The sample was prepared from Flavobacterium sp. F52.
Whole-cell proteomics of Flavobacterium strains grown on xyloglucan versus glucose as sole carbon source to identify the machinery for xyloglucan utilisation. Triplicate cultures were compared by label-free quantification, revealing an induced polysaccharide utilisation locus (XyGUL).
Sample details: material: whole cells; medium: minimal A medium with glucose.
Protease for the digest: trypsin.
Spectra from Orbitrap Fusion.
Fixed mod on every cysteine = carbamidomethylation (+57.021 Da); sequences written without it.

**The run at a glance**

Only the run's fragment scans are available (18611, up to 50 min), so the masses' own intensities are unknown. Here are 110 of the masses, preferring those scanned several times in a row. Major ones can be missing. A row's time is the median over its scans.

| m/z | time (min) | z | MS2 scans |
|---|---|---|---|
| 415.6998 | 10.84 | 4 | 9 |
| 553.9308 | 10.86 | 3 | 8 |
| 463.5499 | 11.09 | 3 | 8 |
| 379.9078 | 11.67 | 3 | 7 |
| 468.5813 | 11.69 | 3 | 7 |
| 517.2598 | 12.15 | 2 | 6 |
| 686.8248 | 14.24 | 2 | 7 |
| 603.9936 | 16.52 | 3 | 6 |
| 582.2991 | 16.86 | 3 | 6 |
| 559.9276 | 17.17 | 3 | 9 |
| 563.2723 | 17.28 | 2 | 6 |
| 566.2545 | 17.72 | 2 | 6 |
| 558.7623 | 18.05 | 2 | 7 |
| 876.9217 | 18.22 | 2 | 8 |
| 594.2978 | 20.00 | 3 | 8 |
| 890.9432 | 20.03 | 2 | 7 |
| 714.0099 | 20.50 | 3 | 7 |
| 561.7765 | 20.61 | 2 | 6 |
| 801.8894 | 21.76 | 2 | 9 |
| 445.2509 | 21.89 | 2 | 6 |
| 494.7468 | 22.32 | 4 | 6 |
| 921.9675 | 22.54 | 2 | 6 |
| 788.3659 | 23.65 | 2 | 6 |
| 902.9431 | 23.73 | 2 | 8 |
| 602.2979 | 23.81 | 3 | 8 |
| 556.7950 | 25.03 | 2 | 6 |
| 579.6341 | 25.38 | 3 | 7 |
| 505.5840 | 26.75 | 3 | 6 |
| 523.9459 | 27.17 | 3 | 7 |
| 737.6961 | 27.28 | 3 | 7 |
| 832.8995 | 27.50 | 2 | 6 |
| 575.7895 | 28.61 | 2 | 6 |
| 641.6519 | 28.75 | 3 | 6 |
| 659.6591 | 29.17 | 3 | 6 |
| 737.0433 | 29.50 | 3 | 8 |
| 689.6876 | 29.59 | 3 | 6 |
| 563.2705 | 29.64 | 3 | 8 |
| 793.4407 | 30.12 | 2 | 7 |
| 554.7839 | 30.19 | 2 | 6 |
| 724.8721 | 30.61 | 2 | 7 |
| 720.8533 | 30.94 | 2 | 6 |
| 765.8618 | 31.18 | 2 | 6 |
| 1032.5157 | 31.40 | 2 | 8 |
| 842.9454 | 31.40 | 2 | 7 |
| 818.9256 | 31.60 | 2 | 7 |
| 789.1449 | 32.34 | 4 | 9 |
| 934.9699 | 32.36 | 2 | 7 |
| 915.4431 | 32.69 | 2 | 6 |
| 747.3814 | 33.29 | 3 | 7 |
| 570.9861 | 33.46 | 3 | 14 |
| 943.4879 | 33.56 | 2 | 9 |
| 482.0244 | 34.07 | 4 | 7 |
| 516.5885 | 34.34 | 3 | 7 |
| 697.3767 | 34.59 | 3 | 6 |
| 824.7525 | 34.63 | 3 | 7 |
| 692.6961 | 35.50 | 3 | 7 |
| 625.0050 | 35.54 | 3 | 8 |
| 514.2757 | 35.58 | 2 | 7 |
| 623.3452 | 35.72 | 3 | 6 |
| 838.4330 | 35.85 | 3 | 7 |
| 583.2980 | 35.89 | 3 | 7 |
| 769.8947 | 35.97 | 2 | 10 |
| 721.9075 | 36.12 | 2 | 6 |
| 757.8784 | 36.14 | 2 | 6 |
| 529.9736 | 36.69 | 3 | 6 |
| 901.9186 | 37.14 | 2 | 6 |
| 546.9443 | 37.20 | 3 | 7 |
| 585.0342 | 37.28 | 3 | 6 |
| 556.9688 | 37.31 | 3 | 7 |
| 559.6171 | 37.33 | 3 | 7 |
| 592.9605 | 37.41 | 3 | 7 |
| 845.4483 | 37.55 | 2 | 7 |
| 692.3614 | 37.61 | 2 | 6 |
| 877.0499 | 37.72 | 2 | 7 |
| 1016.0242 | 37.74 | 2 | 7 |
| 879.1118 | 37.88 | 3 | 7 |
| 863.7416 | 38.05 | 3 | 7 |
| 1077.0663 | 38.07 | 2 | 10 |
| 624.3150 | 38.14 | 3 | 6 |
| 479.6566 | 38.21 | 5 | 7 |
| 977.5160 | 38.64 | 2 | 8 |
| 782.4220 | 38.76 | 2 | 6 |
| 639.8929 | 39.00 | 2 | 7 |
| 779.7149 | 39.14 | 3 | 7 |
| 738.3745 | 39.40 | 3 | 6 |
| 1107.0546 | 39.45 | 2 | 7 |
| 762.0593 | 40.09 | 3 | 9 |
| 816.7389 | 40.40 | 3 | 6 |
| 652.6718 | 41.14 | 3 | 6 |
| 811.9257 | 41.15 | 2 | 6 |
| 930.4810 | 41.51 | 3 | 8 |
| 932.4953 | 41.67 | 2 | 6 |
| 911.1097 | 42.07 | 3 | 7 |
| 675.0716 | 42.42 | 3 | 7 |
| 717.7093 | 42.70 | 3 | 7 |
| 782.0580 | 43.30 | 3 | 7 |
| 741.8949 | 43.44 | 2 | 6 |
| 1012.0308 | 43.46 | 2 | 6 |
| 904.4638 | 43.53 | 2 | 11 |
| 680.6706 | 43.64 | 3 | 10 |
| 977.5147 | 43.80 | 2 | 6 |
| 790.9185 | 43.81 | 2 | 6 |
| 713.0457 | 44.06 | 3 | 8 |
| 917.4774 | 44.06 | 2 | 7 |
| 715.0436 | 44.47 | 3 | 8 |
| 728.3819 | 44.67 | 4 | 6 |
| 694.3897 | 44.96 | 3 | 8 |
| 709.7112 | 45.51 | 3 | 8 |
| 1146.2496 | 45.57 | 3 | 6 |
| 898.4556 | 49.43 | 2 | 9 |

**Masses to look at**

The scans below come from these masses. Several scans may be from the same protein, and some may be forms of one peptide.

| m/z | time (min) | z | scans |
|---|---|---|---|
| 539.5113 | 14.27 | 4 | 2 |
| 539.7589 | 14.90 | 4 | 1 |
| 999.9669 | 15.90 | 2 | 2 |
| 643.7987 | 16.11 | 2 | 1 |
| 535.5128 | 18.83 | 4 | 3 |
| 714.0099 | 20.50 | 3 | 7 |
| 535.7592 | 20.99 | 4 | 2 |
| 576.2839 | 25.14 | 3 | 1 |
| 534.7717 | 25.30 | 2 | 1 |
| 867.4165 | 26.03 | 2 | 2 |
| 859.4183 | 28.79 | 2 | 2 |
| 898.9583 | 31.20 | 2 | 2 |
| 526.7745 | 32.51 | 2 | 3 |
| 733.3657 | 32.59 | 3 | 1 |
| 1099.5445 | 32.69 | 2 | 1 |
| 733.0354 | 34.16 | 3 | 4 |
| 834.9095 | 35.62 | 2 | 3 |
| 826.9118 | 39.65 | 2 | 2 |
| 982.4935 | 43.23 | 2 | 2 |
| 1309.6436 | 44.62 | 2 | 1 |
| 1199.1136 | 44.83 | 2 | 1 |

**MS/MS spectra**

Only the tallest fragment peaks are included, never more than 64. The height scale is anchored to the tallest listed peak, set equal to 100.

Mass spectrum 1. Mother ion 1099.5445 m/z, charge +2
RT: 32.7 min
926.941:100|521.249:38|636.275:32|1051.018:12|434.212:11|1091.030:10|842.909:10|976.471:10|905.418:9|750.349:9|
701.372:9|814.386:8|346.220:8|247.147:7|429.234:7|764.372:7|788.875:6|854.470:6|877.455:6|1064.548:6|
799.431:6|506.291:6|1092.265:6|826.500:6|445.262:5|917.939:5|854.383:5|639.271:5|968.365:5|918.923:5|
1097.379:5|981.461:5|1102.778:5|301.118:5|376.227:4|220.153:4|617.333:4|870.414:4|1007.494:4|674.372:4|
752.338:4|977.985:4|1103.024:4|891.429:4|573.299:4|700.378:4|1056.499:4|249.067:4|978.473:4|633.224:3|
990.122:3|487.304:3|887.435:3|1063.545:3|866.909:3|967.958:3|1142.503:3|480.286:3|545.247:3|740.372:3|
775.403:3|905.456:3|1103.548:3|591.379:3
Match: VFVPAGEVYTEEIKN(deam)SQMR (prob. 98%)
Source protein: Dihydrolipoamide acetyltransferase component of pyruvate dehydrogenase complex (NU08_1149, A0A444W3L8, Flavobacterium anhuiense)
Matched peaks: 434.21: y3, 521.25: y4, 636.28: y5, 764.37: y6, 877.46: y7, 814.39: y13²⁺, 926.94: y16²⁺, 976.47: y17²⁺, 247.15: b2, 799.43: b8, 1063.55: b10, 917.94: y16-H2O²⁺, 967.96: y17-NH3²⁺, 1091.03: prec-NH3²⁺

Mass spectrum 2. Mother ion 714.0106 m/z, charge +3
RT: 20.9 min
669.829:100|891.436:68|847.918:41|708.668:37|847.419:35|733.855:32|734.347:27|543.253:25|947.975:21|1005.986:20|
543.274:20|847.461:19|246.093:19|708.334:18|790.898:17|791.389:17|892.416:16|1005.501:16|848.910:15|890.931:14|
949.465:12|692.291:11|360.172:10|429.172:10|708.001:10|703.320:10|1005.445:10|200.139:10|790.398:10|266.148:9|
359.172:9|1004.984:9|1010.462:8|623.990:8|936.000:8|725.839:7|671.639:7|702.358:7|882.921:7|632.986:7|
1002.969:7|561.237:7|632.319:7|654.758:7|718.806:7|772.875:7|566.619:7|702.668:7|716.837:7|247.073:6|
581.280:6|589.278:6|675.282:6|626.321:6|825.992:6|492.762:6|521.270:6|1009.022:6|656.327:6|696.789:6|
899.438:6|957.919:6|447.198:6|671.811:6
Match: MNLSN(deam)LQPAEGSTHNQNKR (prob. 80%); MNLSNLQ(deam)PAEGSTHNQNKR (prob. 15%)
Source protein: Large ribosomal subunit protein uL15 (rplO, A0A1G5J7W1, Flavobacterium anhuiense)
Matched peaks (top candidate): 492.76: y8²⁺, 521.27: y9²⁺, 669.83: y12²⁺, 733.86: y13²⁺, 790.40: y14²⁺, 847.92: y15²⁺, 891.44: y16²⁺, 947.98: y17²⁺, 632.32: y17³⁺, 1004.98: y18²⁺, 246.09: b2, 359.17: b3, 561.24: b5, 899.44: b8, 882.92: y16-NH3²⁺, 429.17: b4-NH3, 708.00: prec-H2O³⁺, 708.33: prec-NH3³⁺, 708.67: prec-NH3³⁺ M+1, 790.90: y14²⁺ M+1

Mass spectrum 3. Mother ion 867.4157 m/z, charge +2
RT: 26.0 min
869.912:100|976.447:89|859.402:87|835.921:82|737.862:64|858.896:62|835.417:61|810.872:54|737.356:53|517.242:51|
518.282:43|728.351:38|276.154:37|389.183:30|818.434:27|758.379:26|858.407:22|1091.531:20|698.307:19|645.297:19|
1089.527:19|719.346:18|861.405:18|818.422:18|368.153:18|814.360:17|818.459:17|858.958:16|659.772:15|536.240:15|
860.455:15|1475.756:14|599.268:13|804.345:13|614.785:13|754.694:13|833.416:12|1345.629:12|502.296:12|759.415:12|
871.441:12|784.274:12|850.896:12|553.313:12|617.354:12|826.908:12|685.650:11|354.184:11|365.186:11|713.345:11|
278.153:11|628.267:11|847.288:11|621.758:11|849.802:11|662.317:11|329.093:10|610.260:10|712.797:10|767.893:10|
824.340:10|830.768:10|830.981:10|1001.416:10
Match: LM(ox)QQQLDDEVEIEK (prob. 99%)
Source protein: ATP-dependent Clp protease ATP-binding subunit ClpX (clpX, A0A444VTH6, Flavobacterium anhuiense)
Matched peaks: 276.15: y2, 518.28: y4, 617.35: y5, 861.41: y7, 976.45: y8, 1089.53: y9, 1345.63: y11, 737.36: y12²⁺, 810.87: y13²⁺, 389.18: b3, 517.24: b4, 645.30: b5, 758.38: b6, 728.35: y12-H2O²⁺, 628.27: b5-NH3, 835.42: prec-CH4SO²⁺, 858.41: prec-H2O²⁺, 858.90: prec-NH3²⁺, 737.86: y12²⁺ M+1, 835.92: prec-CH4SO²⁺ M+1, 859.40: prec-NH3²⁺ M+1

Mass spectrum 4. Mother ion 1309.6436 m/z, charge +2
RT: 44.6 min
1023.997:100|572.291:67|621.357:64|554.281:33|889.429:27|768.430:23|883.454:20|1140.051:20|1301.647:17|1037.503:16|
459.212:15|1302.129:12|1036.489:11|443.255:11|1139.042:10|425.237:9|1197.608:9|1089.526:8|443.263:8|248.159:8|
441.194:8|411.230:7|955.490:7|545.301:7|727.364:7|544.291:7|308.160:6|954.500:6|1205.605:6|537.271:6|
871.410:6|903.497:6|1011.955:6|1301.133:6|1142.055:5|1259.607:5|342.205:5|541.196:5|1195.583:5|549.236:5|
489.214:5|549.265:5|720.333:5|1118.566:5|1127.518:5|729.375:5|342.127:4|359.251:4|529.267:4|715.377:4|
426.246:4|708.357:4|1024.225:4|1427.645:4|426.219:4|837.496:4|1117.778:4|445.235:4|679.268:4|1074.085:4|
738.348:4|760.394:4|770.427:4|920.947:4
Match: VLETEPGYFSWIQNADFPLYTK (prob. 99%)
Matched peaks: 248.16: y2, 411.23: y3, 621.36: y5, 768.43: y6, 883.45: y7, 954.50: y8, 1024.00: y17²⁺, 1139.04: y19²⁺, 342.21: b3, 443.26: b4, 572.29: b5, 889.43: b8, 1036.49: b9, 425.24: b4-H2O, 554.28: b5-H2O, 708.36: b7-H2O, 871.41: b8-H2O, 1301.13: prec-NH3²⁺

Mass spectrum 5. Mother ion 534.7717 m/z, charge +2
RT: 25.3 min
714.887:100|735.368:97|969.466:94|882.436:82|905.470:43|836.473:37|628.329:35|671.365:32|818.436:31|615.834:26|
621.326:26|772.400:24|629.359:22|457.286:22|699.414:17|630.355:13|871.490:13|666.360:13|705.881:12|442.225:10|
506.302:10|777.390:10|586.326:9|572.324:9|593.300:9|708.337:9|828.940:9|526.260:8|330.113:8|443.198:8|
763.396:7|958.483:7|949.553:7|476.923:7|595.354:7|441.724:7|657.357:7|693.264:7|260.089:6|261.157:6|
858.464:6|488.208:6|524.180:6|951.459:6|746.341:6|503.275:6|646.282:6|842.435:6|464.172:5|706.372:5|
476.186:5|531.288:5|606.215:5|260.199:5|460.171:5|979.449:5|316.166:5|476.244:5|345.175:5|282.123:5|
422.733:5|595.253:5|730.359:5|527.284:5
Match: VSFNDM(ox)VIK (prob. 99%)
Source protein: Dihydrolipoamide acetyltransferase component of pyruvate dehydrogenase complex (NU08_1149, A0A444W3L8, Flavobacterium anhuiense)
Matched peaks: 260.20: y2, 506.30: y4, 621.33: y5, 735.37: y6, 882.44: y7, 441.72: y7²⁺, 969.47: y8, 818.44: y7-CH4SO, 905.47: y8-CH4SO, 951.46: y8-H2O, 316.17: b3-H2O, 646.28: b6-CH4SO, 526.26: prec-NH3²⁺, 524.18: internal FNDM(ox)

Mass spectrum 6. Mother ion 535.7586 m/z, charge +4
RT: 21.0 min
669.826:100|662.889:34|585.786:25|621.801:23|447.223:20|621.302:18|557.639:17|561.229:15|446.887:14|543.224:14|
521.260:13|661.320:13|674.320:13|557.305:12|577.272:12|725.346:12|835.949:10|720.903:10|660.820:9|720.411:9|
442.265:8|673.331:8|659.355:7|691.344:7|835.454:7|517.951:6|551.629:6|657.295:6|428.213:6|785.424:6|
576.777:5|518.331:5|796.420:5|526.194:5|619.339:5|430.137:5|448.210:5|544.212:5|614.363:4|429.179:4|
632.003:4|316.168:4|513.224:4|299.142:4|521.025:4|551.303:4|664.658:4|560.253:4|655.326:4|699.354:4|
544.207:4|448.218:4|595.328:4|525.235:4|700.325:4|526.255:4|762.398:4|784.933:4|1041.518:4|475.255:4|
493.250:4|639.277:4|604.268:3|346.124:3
Match: MN(deam)LSNLQPAEGSTHNQNKR (prob. 80%); MNLSN(deam)LQPAEGSTHNQNKR (prob. 5%)
Source protein: Large ribosomal subunit protein uL15 (rplO, A0A1G5J7W1, Flavobacterium anhuiense)
Matched peaks (top candidate): 659.36: y5, 796.42: y6, 1041.52: y9, 521.26: y9²⁺, 585.79: y10²⁺, 621.30: y11²⁺, 669.83: y12²⁺, 446.89: y12³⁺, 561.23: b5, 674.32: b6, 576.78: y10-H2O²⁺, 577.27: y10-NH3²⁺, 660.82: y12-H2O²⁺, 661.32: y12-NH3²⁺, 725.35: y13-NH3²⁺, 429.18: b4-H2O, 543.22: b5-H2O, 544.21: b5-NH3, 657.30: b6-NH3, 447.22: y12³⁺ M+1, 621.80: y11²⁺ M+1

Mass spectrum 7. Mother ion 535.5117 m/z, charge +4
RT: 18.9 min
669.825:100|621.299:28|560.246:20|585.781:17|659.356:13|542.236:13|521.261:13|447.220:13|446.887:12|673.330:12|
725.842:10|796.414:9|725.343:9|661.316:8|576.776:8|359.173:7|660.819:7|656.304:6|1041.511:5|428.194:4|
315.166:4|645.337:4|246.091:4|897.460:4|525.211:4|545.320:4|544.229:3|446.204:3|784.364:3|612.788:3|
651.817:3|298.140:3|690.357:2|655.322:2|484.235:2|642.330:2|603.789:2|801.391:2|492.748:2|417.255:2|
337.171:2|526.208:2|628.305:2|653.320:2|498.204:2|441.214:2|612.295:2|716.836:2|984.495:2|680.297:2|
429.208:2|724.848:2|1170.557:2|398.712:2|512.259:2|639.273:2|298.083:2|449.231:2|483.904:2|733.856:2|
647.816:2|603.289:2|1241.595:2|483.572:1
Match: MNLSNLQPAEGSTHNQNKR (prob. 99%)
Source protein: Large ribosomal subunit protein uL15 (rplO, A0A1G5J7W1, Flavobacterium anhuiense)
Matched peaks: 417.26: y3, 545.32: y4, 659.36: y5, 796.41: y6, 398.71: y6²⁺, 897.46: y7, 449.23: y7²⁺, 984.50: y8, 492.75: y8²⁺, 1041.51: y9, 521.26: y9²⁺, 1170.56: y10, 585.78: y10²⁺, 1241.60: y11, 621.30: y11²⁺, 669.83: y12²⁺, 446.89: y12³⁺, 733.86: y13²⁺, 246.09: b2, 359.17: b3, 446.20: b4, 560.25: b5, 673.33: b6, 801.39: b7, 642.33: y5-NH3, 484.24: y8-NH3²⁺, 512.26: y9-H2O²⁺, 576.78: y10-H2O²⁺, 612.30: y11-H2O²⁺, 612.79: y11-NH3²⁺, 660.82: y12-H2O²⁺, 661.32: y12-NH3²⁺, 724.85: y13-H2O²⁺, 725.34: y13-NH3²⁺, 428.19: b4-H2O, 542.24: b5-H2O, 655.32: b6-H2O, 656.30: b6-NH3, 784.36: b7-NH3, 645.34: a6, 298.14: internal PAE, 315.17: internal NLS, 429.21: internal NLSN, 447.22: y12³⁺ M+1, 725.84: y13-NH3²⁺ M+1

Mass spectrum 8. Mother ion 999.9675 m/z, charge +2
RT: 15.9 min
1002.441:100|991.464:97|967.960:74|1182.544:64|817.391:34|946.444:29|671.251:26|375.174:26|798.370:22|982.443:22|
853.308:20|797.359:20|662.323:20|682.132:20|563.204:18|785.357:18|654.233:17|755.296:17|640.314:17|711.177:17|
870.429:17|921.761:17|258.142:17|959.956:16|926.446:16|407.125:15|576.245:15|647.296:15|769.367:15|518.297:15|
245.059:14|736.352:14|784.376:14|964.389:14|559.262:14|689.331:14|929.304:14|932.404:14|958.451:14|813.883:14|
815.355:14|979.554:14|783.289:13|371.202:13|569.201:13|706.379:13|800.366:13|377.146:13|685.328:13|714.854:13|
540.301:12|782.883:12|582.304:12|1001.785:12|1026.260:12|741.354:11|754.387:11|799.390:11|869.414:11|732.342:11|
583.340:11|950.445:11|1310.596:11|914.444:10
Match: M(ox)NLSNLQPAEGSTHNQNK (prob. 99%)
Source protein: Large ribosomal subunit protein uL15 (rplO, A0A1G5J7W1, Flavobacterium anhuiense)
Matched peaks: 640.31: y5, 741.35: y6, 1182.54: y11, 1310.60: y12, 769.37: y14²⁺, 869.41: y16²⁺, 926.45: y17²⁺, 375.17: b3, 576.25: b5, 689.33: b6, 817.39: b7, 914.44: b8, 371.20: y3-H2O, 647.30: y12-NH3²⁺, 245.06: b2-NH3, 799.39: b7-H2O, 800.37: b7-NH3, 797.36: b15-NH3²⁺, 967.96: prec-CH4SO²⁺, 991.46: prec-NH3²⁺

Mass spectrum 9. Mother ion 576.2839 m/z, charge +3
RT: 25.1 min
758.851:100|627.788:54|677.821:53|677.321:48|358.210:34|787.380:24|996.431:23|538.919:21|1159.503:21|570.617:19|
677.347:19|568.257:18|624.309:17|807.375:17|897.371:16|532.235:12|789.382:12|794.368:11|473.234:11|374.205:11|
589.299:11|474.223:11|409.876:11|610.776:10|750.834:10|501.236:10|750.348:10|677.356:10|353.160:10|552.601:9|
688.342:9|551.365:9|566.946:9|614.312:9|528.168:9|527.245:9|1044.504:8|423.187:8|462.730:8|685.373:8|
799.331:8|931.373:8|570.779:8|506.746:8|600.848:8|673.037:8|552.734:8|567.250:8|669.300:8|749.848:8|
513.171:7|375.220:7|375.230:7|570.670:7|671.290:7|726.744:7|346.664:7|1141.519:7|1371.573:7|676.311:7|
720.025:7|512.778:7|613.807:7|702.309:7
Match: (+26)-IAYVDQSHSNIDPNK (prob. 80%)
Matched peaks: 358.21: y3, 473.23: y4, 787.38: y7, 462.73: y8²⁺, 627.79: y11²⁺, 677.32: y12²⁺, 758.85: y13²⁺, 794.37: y14²⁺, 374.21: b3, 1141.52: b10, 749.85: y13-H2O²⁺, 750.35: y13-NH3²⁺, 676.31: b12-H2O²⁺, 677.82: y12²⁺ M+1

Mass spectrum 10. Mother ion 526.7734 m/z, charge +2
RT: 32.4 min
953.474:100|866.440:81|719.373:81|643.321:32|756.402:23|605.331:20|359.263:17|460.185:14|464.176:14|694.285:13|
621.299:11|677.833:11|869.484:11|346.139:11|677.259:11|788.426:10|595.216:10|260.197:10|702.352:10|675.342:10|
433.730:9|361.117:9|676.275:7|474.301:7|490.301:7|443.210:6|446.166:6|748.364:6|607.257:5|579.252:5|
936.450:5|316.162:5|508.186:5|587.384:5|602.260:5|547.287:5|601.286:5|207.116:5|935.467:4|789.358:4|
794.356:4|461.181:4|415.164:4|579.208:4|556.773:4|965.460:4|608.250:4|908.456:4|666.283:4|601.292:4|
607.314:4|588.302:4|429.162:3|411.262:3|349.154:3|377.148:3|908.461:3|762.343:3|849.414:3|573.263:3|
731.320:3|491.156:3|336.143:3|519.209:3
Relative to scan 5, this peptide measures about 16.00 Da lighter. Recurring here: that scan's y2. Moved by the same mass, divided by the ion's charge: scan 5's y4 to 490.30, y5 to 605.33, y6 to 719.37, y7 to 866.44, y7²⁺ to 433.73.
Match: VSFNDMVIK (prob. 99%)
Source protein: Dihydrolipoamide acetyltransferase component of pyruvate dehydrogenase complex (NU08_1149, A0A444W3L8, Flavobacterium anhuiense)
Matched peaks: 260.20: y2, 359.26: y3, 490.30: y4, 605.33: y5, 719.37: y6, 866.44: y7, 433.73: y7²⁺, 953.47: y8, 694.29: b6, 588.30: y5-NH3, 702.35: y6-NH3, 849.41: y7-NH3, 935.47: y8-H2O, 936.45: y8-NH3, 316.16: b3-H2O, 676.28: b6-H2O, 677.26: b6-NH3, 361.12: internal NDM, 460.19: internal NDMV, 464.18: internal SFND, 508.19: internal FNDM
Likely co-fragmented peptide: SPIIGTFYR (2+), giving 411.26: b4, 643.32: y5, 756.40: y6, 869.48: y7

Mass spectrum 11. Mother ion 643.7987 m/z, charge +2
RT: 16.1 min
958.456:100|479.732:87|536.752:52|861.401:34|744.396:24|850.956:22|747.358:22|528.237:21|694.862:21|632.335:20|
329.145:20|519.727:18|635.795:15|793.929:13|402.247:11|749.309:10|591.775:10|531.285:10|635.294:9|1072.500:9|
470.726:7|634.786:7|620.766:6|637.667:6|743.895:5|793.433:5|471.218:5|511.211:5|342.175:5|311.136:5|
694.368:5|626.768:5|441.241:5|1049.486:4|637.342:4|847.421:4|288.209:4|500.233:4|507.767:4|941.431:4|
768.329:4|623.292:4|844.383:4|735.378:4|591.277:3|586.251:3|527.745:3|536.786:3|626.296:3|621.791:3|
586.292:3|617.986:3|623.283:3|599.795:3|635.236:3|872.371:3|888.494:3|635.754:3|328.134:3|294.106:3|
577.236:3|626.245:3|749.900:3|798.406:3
Match: DVNPNDTENIR (prob. 99%)
Matched peaks: 402.25: y3, 531.29: y4, 632.34: y5, 747.36: y6, 861.40: y7, 958.46: y8, 479.73: y8²⁺, 1072.50: y9, 536.75: y9²⁺, 586.29: y10²⁺, 329.15: b3, 844.38: y7-NH3, 941.43: y8-NH3, 470.73: y8-H2O²⁺, 471.22: y8-NH3²⁺, 527.75: y9-H2O²⁺, 528.24: y9-NH3²⁺, 311.14: b3-H2O, 634.79: prec-H2O²⁺, 635.29: prec-NH3²⁺

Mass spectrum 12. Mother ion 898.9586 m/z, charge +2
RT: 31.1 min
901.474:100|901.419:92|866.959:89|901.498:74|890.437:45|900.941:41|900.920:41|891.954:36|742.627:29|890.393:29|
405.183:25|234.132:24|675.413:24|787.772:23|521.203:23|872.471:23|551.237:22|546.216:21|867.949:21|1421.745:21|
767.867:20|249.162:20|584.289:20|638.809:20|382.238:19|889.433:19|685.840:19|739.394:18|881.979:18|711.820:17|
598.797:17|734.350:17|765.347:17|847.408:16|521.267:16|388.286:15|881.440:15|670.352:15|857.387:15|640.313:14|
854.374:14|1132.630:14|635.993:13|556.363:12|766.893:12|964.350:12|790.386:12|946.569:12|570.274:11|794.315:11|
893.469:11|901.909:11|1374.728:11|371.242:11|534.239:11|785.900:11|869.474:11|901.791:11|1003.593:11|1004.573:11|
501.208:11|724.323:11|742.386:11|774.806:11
Match: LSDTM(ox)TEGTVATWLKK (prob. 90%)
Source protein: Dihydrolipoamide acetyltransferase component of pyruvate dehydrogenase complex (NU08_1149, A0A444W3L8, Flavobacterium anhuiense)
Matched peaks: 388.29: y3, 675.41: y5, 946.57: y8, 1003.59: y9, 1132.63: y10, 794.32: b7, 790.39: y14-NH3²⁺, 546.22: b5-H2O, 866.96: prec-CH4SO²⁺, 890.44: prec-NH3²⁺

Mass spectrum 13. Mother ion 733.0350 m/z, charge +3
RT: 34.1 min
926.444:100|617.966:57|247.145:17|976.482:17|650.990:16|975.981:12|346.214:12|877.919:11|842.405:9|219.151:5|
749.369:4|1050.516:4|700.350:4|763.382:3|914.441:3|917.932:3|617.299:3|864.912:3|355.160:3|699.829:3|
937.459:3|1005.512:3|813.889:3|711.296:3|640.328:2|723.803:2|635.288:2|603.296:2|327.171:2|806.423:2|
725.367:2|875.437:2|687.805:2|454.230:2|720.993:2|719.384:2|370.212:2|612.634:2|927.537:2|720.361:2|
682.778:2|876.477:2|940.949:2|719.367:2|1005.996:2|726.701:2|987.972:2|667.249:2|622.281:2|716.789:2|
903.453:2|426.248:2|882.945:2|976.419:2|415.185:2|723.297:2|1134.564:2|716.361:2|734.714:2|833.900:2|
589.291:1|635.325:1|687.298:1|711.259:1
Relative to scan 1, this peptide measures about 0.99 Da lighter. The peaks in common include that scan's b2. Moved by the same mass, divided by the ion's charge: scan 1's y5 to 635.29, y6 to 763.38, y7 to 876.48, y13²⁺ to 813.89, y16²⁺ to 926.44.
Match: VFVPAGEVYTEEIKNSQMR (prob. 99%)
Source protein: Dihydrolipoamide acetyltransferase component of pyruvate dehydrogenase complex (NU08_1149, A0A444W3L8, Flavobacterium anhuiense)
Matched peaks: 635.29: y5, 763.38: y6, 876.48: y7, 1005.51: y8, 1134.56: y9, 699.83: y11²⁺, 749.37: y12²⁺, 813.89: y13²⁺, 842.41: y14²⁺, 877.92: y15²⁺, 926.44: y16²⁺, 617.97: y16³⁺, 975.98: y17²⁺, 650.99: y17³⁺, 247.15: b2, 346.21: b3, 833.90: y14-NH3²⁺, 917.93: y16-NH3²⁺, 937.46: b17-H2O²⁺, 219.15: a2, 355.16: internal PAGE, 454.23: internal PAGEV, 976.48: y17²⁺ M+1

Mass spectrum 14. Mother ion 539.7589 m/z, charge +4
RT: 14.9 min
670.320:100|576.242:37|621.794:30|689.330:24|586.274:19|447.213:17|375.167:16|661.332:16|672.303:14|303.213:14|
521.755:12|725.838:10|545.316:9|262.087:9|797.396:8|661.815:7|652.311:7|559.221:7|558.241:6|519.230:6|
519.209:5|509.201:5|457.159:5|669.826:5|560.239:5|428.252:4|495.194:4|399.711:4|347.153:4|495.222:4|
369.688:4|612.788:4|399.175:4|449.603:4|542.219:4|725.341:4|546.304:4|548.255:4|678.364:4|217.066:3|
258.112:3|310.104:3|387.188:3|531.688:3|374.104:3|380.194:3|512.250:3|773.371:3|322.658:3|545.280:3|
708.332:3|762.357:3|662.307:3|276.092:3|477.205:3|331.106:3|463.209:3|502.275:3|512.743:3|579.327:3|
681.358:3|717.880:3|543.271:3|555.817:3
Relative to scan 8, this peptide measures about 157.09 Da heavier. Shared peaks include that scan's b3, b5 and b6. Moved by the same mass: scan 8's y5 to 797.40 (y6 here).
Match: M(ox)NLSNLQPAEGSTHNQN(deam)KR (prob. 55%); M(ox)NLSNLQPAEGSTHN(deam)QNKR (prob. 40%)
Source protein: Large ribosomal subunit protein uL15 (rplO, A0A1G5J7W1, Flavobacterium anhuiense)
Matched peaks (top candidate): 303.21: y2, 546.30: y4, 797.40: y6, 521.76: y9²⁺, 586.27: y10²⁺, 621.79: y11²⁺, 670.32: y12²⁺, 447.21: y12³⁺, 262.09: b2, 375.17: b3, 576.24: b5, 689.33: b6, 512.74: y9-H2O²⁺, 612.79: y11-H2O²⁺, 661.82: y12-NH3²⁺, 725.34: y13-H2O²⁺, 725.84: y13-NH3²⁺, 558.24: b5-H2O, 559.22: b5-NH3, 672.30: b6-NH3, 661.33: a6, 428.25: internal LSNL, 495.19: internal HNQN(deam)

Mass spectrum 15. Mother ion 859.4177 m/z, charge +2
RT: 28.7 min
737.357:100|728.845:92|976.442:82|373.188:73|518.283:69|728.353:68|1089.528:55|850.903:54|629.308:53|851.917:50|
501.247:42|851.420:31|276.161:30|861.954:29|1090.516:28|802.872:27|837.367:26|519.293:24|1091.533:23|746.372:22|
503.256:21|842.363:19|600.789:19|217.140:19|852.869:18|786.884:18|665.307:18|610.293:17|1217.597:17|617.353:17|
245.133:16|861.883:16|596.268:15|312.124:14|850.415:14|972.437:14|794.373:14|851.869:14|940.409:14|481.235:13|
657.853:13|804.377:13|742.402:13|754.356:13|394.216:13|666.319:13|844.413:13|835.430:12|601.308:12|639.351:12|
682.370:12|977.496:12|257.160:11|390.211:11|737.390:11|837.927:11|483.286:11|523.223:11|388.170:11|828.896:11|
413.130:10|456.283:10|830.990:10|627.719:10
Against scan 3, this peptide measures about 16.00 Da lighter. The peaks in common include scan 3's y4, y5, y8, y9 and y12²⁺. Moved by the same mass, divided by the ion's charge: that scan's b3 to 373.19, b4 to 501.25, b5 to 629.31, y13²⁺ to 802.87.
Match: LMQQQLDDEVEIEK (prob. 99%)
Source protein: ATP-dependent Clp protease ATP-binding subunit ClpX (clpX, A0A444VTH6, Flavobacterium anhuiense)
Matched peaks: 518.28: y4, 617.35: y5, 976.44: y8, 1089.53: y9, 1217.60: y10, 737.36: y12²⁺, 802.87: y13²⁺, 245.13: b2, 373.19: b3, 501.25: b4, 629.31: b5, 742.40: b6, 972.44: b8, 600.79: y10-NH3²⁺, 728.35: y12-H2O²⁺, 728.85: y12-NH3²⁺, 794.37: y13-NH3²⁺, 217.14: a2, 601.31: a5, 850.42: prec-H2O²⁺, 850.90: prec-NH3²⁺

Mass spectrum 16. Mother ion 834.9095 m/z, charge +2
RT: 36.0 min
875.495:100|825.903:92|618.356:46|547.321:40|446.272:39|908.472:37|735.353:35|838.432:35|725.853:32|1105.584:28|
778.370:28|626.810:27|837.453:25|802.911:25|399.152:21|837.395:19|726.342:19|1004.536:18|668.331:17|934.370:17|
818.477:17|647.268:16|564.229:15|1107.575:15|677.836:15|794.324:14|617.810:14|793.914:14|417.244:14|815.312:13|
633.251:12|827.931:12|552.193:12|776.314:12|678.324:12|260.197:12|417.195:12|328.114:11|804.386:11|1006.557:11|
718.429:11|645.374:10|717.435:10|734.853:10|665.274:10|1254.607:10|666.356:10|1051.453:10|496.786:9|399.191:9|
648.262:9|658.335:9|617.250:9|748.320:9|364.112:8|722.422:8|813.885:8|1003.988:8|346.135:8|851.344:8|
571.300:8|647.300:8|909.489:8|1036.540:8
Against scan 12, the neutral mass is about 128.10 Da lighter. Shared peaks include scan 12's b7. Moved by the same mass: that scan's y5 to 547.32 (y4 here), y8 to 818.48 (y7 here), y9 to 875.50 (y8 here), y10 to 1004.54 (y9 here).
Match: LSDTM(ox)TEGTVATWLK (prob. 99%)
Source protein: Dihydrolipoamide acetyltransferase component of pyruvate dehydrogenase complex (NU08_1149, A0A444W3L8, Flavobacterium anhuiense)
Matched peaks: 260.20: y2, 446.27: y3, 547.32: y4, 618.36: y5, 717.44: y6, 818.48: y7, 875.50: y8, 1004.54: y9, 1105.58: y10, 626.81: y11²⁺, 734.85: y13²⁺, 778.37: y14²⁺, 417.20: b4, 564.23: b5, 665.27: b6, 794.32: b7, 851.34: b8, 1051.45: b10, 617.81: y11-H2O²⁺, 668.33: y12-H2O²⁺, 725.85: y13-H2O²⁺, 726.34: y13-NH3²⁺, 399.19: b4-H2O, 647.27: b6-H2O, 776.31: b7-H2O, 934.37: b9-H2O, 802.91: prec-CH4SO²⁺, 825.90: prec-H2O²⁺

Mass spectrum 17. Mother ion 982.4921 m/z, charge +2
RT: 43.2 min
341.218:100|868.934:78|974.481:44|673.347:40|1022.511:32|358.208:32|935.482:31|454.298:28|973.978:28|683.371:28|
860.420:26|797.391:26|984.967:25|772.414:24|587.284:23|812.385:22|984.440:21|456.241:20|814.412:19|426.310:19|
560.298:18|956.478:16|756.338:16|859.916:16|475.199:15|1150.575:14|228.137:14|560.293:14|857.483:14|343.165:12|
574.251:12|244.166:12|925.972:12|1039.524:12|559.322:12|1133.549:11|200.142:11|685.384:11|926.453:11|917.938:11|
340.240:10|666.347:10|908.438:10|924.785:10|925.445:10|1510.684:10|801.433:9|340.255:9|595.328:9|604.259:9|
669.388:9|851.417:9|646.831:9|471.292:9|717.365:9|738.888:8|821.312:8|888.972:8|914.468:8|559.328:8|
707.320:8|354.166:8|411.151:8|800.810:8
Match: NILLNDM(ox)QAYVDSLNPK (prob. 99%)
Matched peaks: 244.17: y2, 358.21: y3, 471.29: y4, 673.35: y6, 772.41: y7, 935.48: y8, 1510.68: y13, 812.39: y14²⁺, 868.93: y15²⁺, 228.14: b2, 341.22: b3, 454.30: b4, 683.37: b6, 859.92: y15-H2O²⁺, 860.42: y15-NH3²⁺, 666.35: b6-NH3, 200.14: a2, 426.31: a4, 973.98: prec-NH3²⁺, 456.24: internal LLND, 974.48: prec-NH3²⁺ M+1

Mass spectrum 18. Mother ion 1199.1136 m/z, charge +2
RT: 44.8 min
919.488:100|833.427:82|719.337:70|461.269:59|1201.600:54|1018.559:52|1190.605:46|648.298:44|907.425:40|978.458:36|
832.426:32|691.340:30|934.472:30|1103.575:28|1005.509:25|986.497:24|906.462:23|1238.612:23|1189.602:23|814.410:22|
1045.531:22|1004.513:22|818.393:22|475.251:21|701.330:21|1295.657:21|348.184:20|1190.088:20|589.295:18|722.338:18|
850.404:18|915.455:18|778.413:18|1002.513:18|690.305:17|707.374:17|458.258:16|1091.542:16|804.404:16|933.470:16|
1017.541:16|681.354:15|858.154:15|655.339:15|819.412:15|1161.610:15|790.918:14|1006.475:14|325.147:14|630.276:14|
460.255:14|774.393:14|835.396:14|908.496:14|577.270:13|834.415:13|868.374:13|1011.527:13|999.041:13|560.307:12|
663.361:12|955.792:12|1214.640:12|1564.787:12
Match: FVEVNTQNILFIAGGAFDGVER at M+1 (prob. 85%); FVEVNTKDILFIAGGAFDGVER (prob. 5%)
Matched peaks (top candidate): 460.26: y4, 722.34: y6, 850.40: y8, 907.43: y9, 978.46: y10, 1091.54: y11, 1238.61: y12, 475.25: b4, 589.30: b5, 818.39: b7, 1045.53: b9, 1002.51: y19-NH3²⁺, 348.18: a3, 1189.60: prec-H2O²⁺, 1190.09: prec-NH3²⁺
Likely co-fragmented peptide: M(ox)NTITAAITAVGGYVPDFVLSNK (2+), giving 461.27: y4, 648.30: b6, 719.34: b7, 919.49: y8, 933.47: b9, 1103.58: b11, 1295.66: y12

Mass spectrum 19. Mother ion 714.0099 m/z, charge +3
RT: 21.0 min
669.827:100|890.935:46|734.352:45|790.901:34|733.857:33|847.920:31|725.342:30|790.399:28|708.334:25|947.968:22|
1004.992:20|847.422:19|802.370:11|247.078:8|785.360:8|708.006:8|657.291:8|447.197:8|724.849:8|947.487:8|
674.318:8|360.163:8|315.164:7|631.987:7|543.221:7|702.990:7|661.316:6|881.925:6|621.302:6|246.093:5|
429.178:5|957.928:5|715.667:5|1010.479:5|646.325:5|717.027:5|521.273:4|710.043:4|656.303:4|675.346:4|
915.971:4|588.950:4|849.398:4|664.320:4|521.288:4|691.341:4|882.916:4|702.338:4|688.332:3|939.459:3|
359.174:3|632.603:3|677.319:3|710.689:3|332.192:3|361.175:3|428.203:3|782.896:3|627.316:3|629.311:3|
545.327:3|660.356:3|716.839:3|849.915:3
Compared with scan 7, this peptide measures about 0.99 Da heavier. Shared peaks include scan 7's y9²⁺, y11²⁺, y12²⁺ and y13²⁺. Moved by the same mass: that scan's b2 to 247.08, b3 to 360.16, b4 to 447.20, b6 to 674.32, b7 to 802.37.
Match: MN(deam)LSNLQPAEGSTHNQNKR (prob. 85%)
Source protein: Large ribosomal subunit protein uL15 (rplO, A0A1G5J7W1, Flavobacterium anhuiense)
Matched peaks: 521.27: y9²⁺, 621.30: y11²⁺, 669.83: y12²⁺, 733.86: y13²⁺, 790.40: y14²⁺, 847.42: y15²⁺, 890.94: y16²⁺, 947.49: y17²⁺, 631.99: y17³⁺, 1004.99: y18²⁺, 247.08: b2, 360.16: b3, 447.20: b4, 674.32: b6, 802.37: b7, 661.32: y12-NH3²⁺, 724.85: y13-H2O²⁺, 725.34: y13-NH3²⁺, 881.93: y16-H2O²⁺, 429.18: b4-H2O, 543.22: b5-H2O, 656.30: b6-H2O, 657.29: b6-NH3, 785.36: b7-NH3, 646.33: a6, 708.01: prec-H2O³⁺, 708.33: prec-NH3³⁺, 315.16: internal LSN, 790.90: y14²⁺ M+1, 847.92: y15²⁺ M+1

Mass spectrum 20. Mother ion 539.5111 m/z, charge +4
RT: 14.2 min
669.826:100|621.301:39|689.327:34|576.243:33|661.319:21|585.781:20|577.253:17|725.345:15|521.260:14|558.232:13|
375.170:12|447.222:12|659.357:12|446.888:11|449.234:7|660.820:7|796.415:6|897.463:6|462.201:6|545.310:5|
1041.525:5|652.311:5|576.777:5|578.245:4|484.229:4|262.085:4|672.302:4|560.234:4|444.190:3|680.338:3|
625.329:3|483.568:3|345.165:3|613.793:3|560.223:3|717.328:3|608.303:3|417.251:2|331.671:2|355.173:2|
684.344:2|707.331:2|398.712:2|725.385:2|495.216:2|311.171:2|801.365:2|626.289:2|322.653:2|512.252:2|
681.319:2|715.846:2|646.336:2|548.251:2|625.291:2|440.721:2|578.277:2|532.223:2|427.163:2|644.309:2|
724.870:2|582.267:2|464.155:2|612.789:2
Compared with scan 7, this peptide measures about 16.00 Da heavier. The peaks in common include that scan's y7, y7²⁺, y9, y9²⁺, y10²⁺, y11²⁺, y12²⁺ and y12³⁺. Moved by the same mass: that scan's b2 to 262.09, b3 to 375.17, b4 to 462.20, b5 to 576.24, b6 to 689.33.
Match: M(ox)NLSNLQPAEGSTHNQNKR (prob. 99%)
Source protein: Large ribosomal subunit protein uL15 (rplO, A0A1G5J7W1, Flavobacterium anhuiense)
Matched peaks: 417.25: y3, 545.31: y4, 659.36: y5, 796.42: y6, 398.71: y6²⁺, 897.46: y7, 449.23: y7²⁺, 1041.53: y9, 521.26: y9²⁺, 585.78: y10²⁺, 621.30: y11²⁺, 669.83: y12²⁺, 446.89: y12³⁺, 262.09: b2, 375.17: b3, 462.20: b4, 576.24: b5, 689.33: b6, 440.72: y7-NH3²⁺, 512.25: y9-H2O²⁺, 576.78: y10-H2O²⁺, 612.79: y11-NH3²⁺, 660.82: y12-H2O²⁺, 661.32: y12-NH3²⁺, 725.35: y13-NH3²⁺, 311.17: b3-CH4SO, 444.19: b4-H2O, 558.23: b5-H2O, 625.33: b6-CH4SO, 672.30: b6-NH3, 548.25: a5, 447.22: y12³⁺ M+1

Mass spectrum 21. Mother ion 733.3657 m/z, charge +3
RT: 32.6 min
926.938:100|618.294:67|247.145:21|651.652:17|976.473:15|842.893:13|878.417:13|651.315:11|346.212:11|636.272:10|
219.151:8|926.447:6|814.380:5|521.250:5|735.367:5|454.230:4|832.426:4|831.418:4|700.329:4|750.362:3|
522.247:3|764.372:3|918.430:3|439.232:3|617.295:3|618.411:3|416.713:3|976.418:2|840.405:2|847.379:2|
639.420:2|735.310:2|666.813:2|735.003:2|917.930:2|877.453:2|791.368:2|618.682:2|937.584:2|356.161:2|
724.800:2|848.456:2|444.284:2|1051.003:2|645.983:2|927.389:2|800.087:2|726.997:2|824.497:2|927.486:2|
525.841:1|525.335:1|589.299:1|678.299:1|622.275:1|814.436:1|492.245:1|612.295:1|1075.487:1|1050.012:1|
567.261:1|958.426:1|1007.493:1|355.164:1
The same neutral mass as scan 1, in a different charge state and at about the same time. The peaks in common include that scan's b2, y4, y5, y6, y7, y13²⁺, y16²⁺ and y17²⁺.
Match: VFVPAGEVYTEEIKN(deam)SQMR (prob. 98%)
Source protein: Dihydrolipoamide acetyltransferase component of pyruvate dehydrogenase complex (NU08_1149, A0A444W3L8, Flavobacterium anhuiense)
Matched peaks: 521.25: y4, 636.27: y5, 764.37: y6, 877.45: y7, 439.23: y7²⁺, 700.33: y11²⁺, 814.38: y13²⁺, 842.89: y14²⁺, 878.42: y15²⁺, 926.94: y16²⁺, 618.29: y16³⁺, 976.47: y17²⁺, 651.32: y17³⁺, 1050.01: y18²⁺, 247.15: b2, 346.21: b3, 917.93: y16-H2O²⁺, 918.43: y16-NH3²⁺, 219.15: a2, 454.23: internal PAGEV, 617.30: internal PAGEVY, 651.65: y17³⁺ M+1

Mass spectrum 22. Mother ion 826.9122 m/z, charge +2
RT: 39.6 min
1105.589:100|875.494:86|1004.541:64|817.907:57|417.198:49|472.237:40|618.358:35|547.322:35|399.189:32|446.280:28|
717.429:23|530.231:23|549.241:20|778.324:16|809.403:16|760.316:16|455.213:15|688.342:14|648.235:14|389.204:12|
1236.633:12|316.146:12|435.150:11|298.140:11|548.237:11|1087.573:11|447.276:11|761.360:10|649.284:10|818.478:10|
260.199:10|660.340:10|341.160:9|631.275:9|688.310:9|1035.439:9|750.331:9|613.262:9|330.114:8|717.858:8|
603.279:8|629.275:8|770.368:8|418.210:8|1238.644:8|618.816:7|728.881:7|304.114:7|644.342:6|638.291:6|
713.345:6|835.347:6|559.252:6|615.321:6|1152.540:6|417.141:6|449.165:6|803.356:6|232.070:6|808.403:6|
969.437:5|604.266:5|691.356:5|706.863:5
Relative to scan 16, the neutral mass is about 15.99 Da lighter. The peaks in common include scan 16's y3, y4, y5, y6, y7, y8, y9 and y10. Moved by the same mass, divided by the ion's charge: that scan's b5 to 548.24, b6 to 649.28, b7 to 778.32, b8 to 835.35, y11²⁺ to 618.82.
Match: LSDTMTEGTVATWLK (prob. 99%)
Source protein: Dihydrolipoamide acetyltransferase component of pyruvate dehydrogenase complex (NU08_1149, A0A444W3L8, Flavobacterium anhuiense)
Matched peaks: 260.20: y2, 446.28: y3, 547.32: y4, 618.36: y5, 717.43: y6, 818.48: y7, 875.49: y8, 1004.54: y9, 1105.59: y10, 1236.63: y11, 618.82: y11²⁺, 770.37: y14²⁺, 316.15: b3, 417.20: b4, 548.24: b5, 649.28: b6, 778.32: b7, 835.35: b8, 1087.57: y10-H2O, 660.34: y12-H2O²⁺, 717.86: y13-H2O²⁺, 761.36: y14-H2O²⁺, 298.14: b3-H2O, 399.19: b4-H2O, 530.23: b5-H2O, 631.28: b6-H2O, 760.32: b7-H2O, 389.20: a4, 750.33: a7, 817.91: prec-H2O²⁺, 304.11: internal SDT, 435.15: internal SDTM

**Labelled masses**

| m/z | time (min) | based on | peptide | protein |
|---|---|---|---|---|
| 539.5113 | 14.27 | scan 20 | M(ox)NLSNLQPAEGSTHNQNKR | rplO |
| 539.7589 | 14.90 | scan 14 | M(ox)NLSNLQPAEGSTHNQN(deam)KR (site uncertain) | rplO |
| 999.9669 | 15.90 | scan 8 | M(ox)NLSNLQPAEGSTHNQNK | rplO |
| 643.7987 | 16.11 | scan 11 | DVNPNDTENIR | - |
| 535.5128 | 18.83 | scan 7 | MNLSNLQPAEGSTHNQNKR | rplO |
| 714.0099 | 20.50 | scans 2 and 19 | MN(deam)LSNLQPAEGSTHNQNKR | rplO |
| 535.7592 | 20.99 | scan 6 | MN(deam)LSNLQPAEGSTHNQNKR (site uncertain) | rplO |
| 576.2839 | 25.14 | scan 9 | (+26)-IAYVDQSHSNIDPNK (uncertain) | - |
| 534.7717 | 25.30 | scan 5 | VSFNDM(ox)VIK | Dihydrolipoamide acetyltransferase component of pyruvate dehydrogenase complex (A0A444W3L8) |
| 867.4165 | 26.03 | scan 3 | LM(ox)QQQLDDEVEIEK | clpX |
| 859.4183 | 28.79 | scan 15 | LMQQQLDDEVEIEK | clpX |
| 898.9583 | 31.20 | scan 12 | LSDTM(ox)TEGTVATWLKK | Dihydrolipoamide acetyltransferase component of pyruvate dehydrogenase complex (A0A444W3L8) |
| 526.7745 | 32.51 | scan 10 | VSFNDMVIK | Dihydrolipoamide acetyltransferase component of pyruvate dehydrogenase complex (A0A444W3L8) |
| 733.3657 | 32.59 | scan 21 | VFVPAGEVYTEEIKN(deam)SQMR | Dihydrolipoamide acetyltransferase component of pyruvate dehydrogenase complex (A0A444W3L8) |
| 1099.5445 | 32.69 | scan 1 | VFVPAGEVYTEEIKN(deam)SQMR | Dihydrolipoamide acetyltransferase component of pyruvate dehydrogenase complex (A0A444W3L8) |
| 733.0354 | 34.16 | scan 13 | VFVPAGEVYTEEIKNSQMR | Dihydrolipoamide acetyltransferase component of pyruvate dehydrogenase complex (A0A444W3L8) |
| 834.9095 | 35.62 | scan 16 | LSDTM(ox)TEGTVATWLK | Dihydrolipoamide acetyltransferase component of pyruvate dehydrogenase complex (A0A444W3L8) |
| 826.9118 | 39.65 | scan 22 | LSDTMTEGTVATWLK | Dihydrolipoamide acetyltransferase component of pyruvate dehydrogenase complex (A0A444W3L8) |
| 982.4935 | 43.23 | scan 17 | NILLNDM(ox)QAYVDSLNPK | - |
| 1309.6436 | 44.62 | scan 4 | VLETEPGYFSWIQNADFPLYTK | - |
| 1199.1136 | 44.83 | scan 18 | FVEVNTQNILFIAGGAFDGVER at M+1 | - |

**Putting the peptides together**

- Scans 1, 5, 10, 12, 13, 16, 21 and 22: 4 peptides of Dihydrolipoamide acetyltransferase component of pyruvate dehydrogenase complex (NU08_1149, A0A444W3L8, Flavobacterium anhuiense). These scans cover residues 10-25, 313-331 and 374-382 of its 545 residues.
- Scans 2, 6, 7, 8, 14, 19 and 20: 2 peptides of Large ribosomal subunit protein uL15 (rplO, A0A1G5J7W1, Flavobacterium anhuiense). These scans cover residues 1-19 of its 150 residues.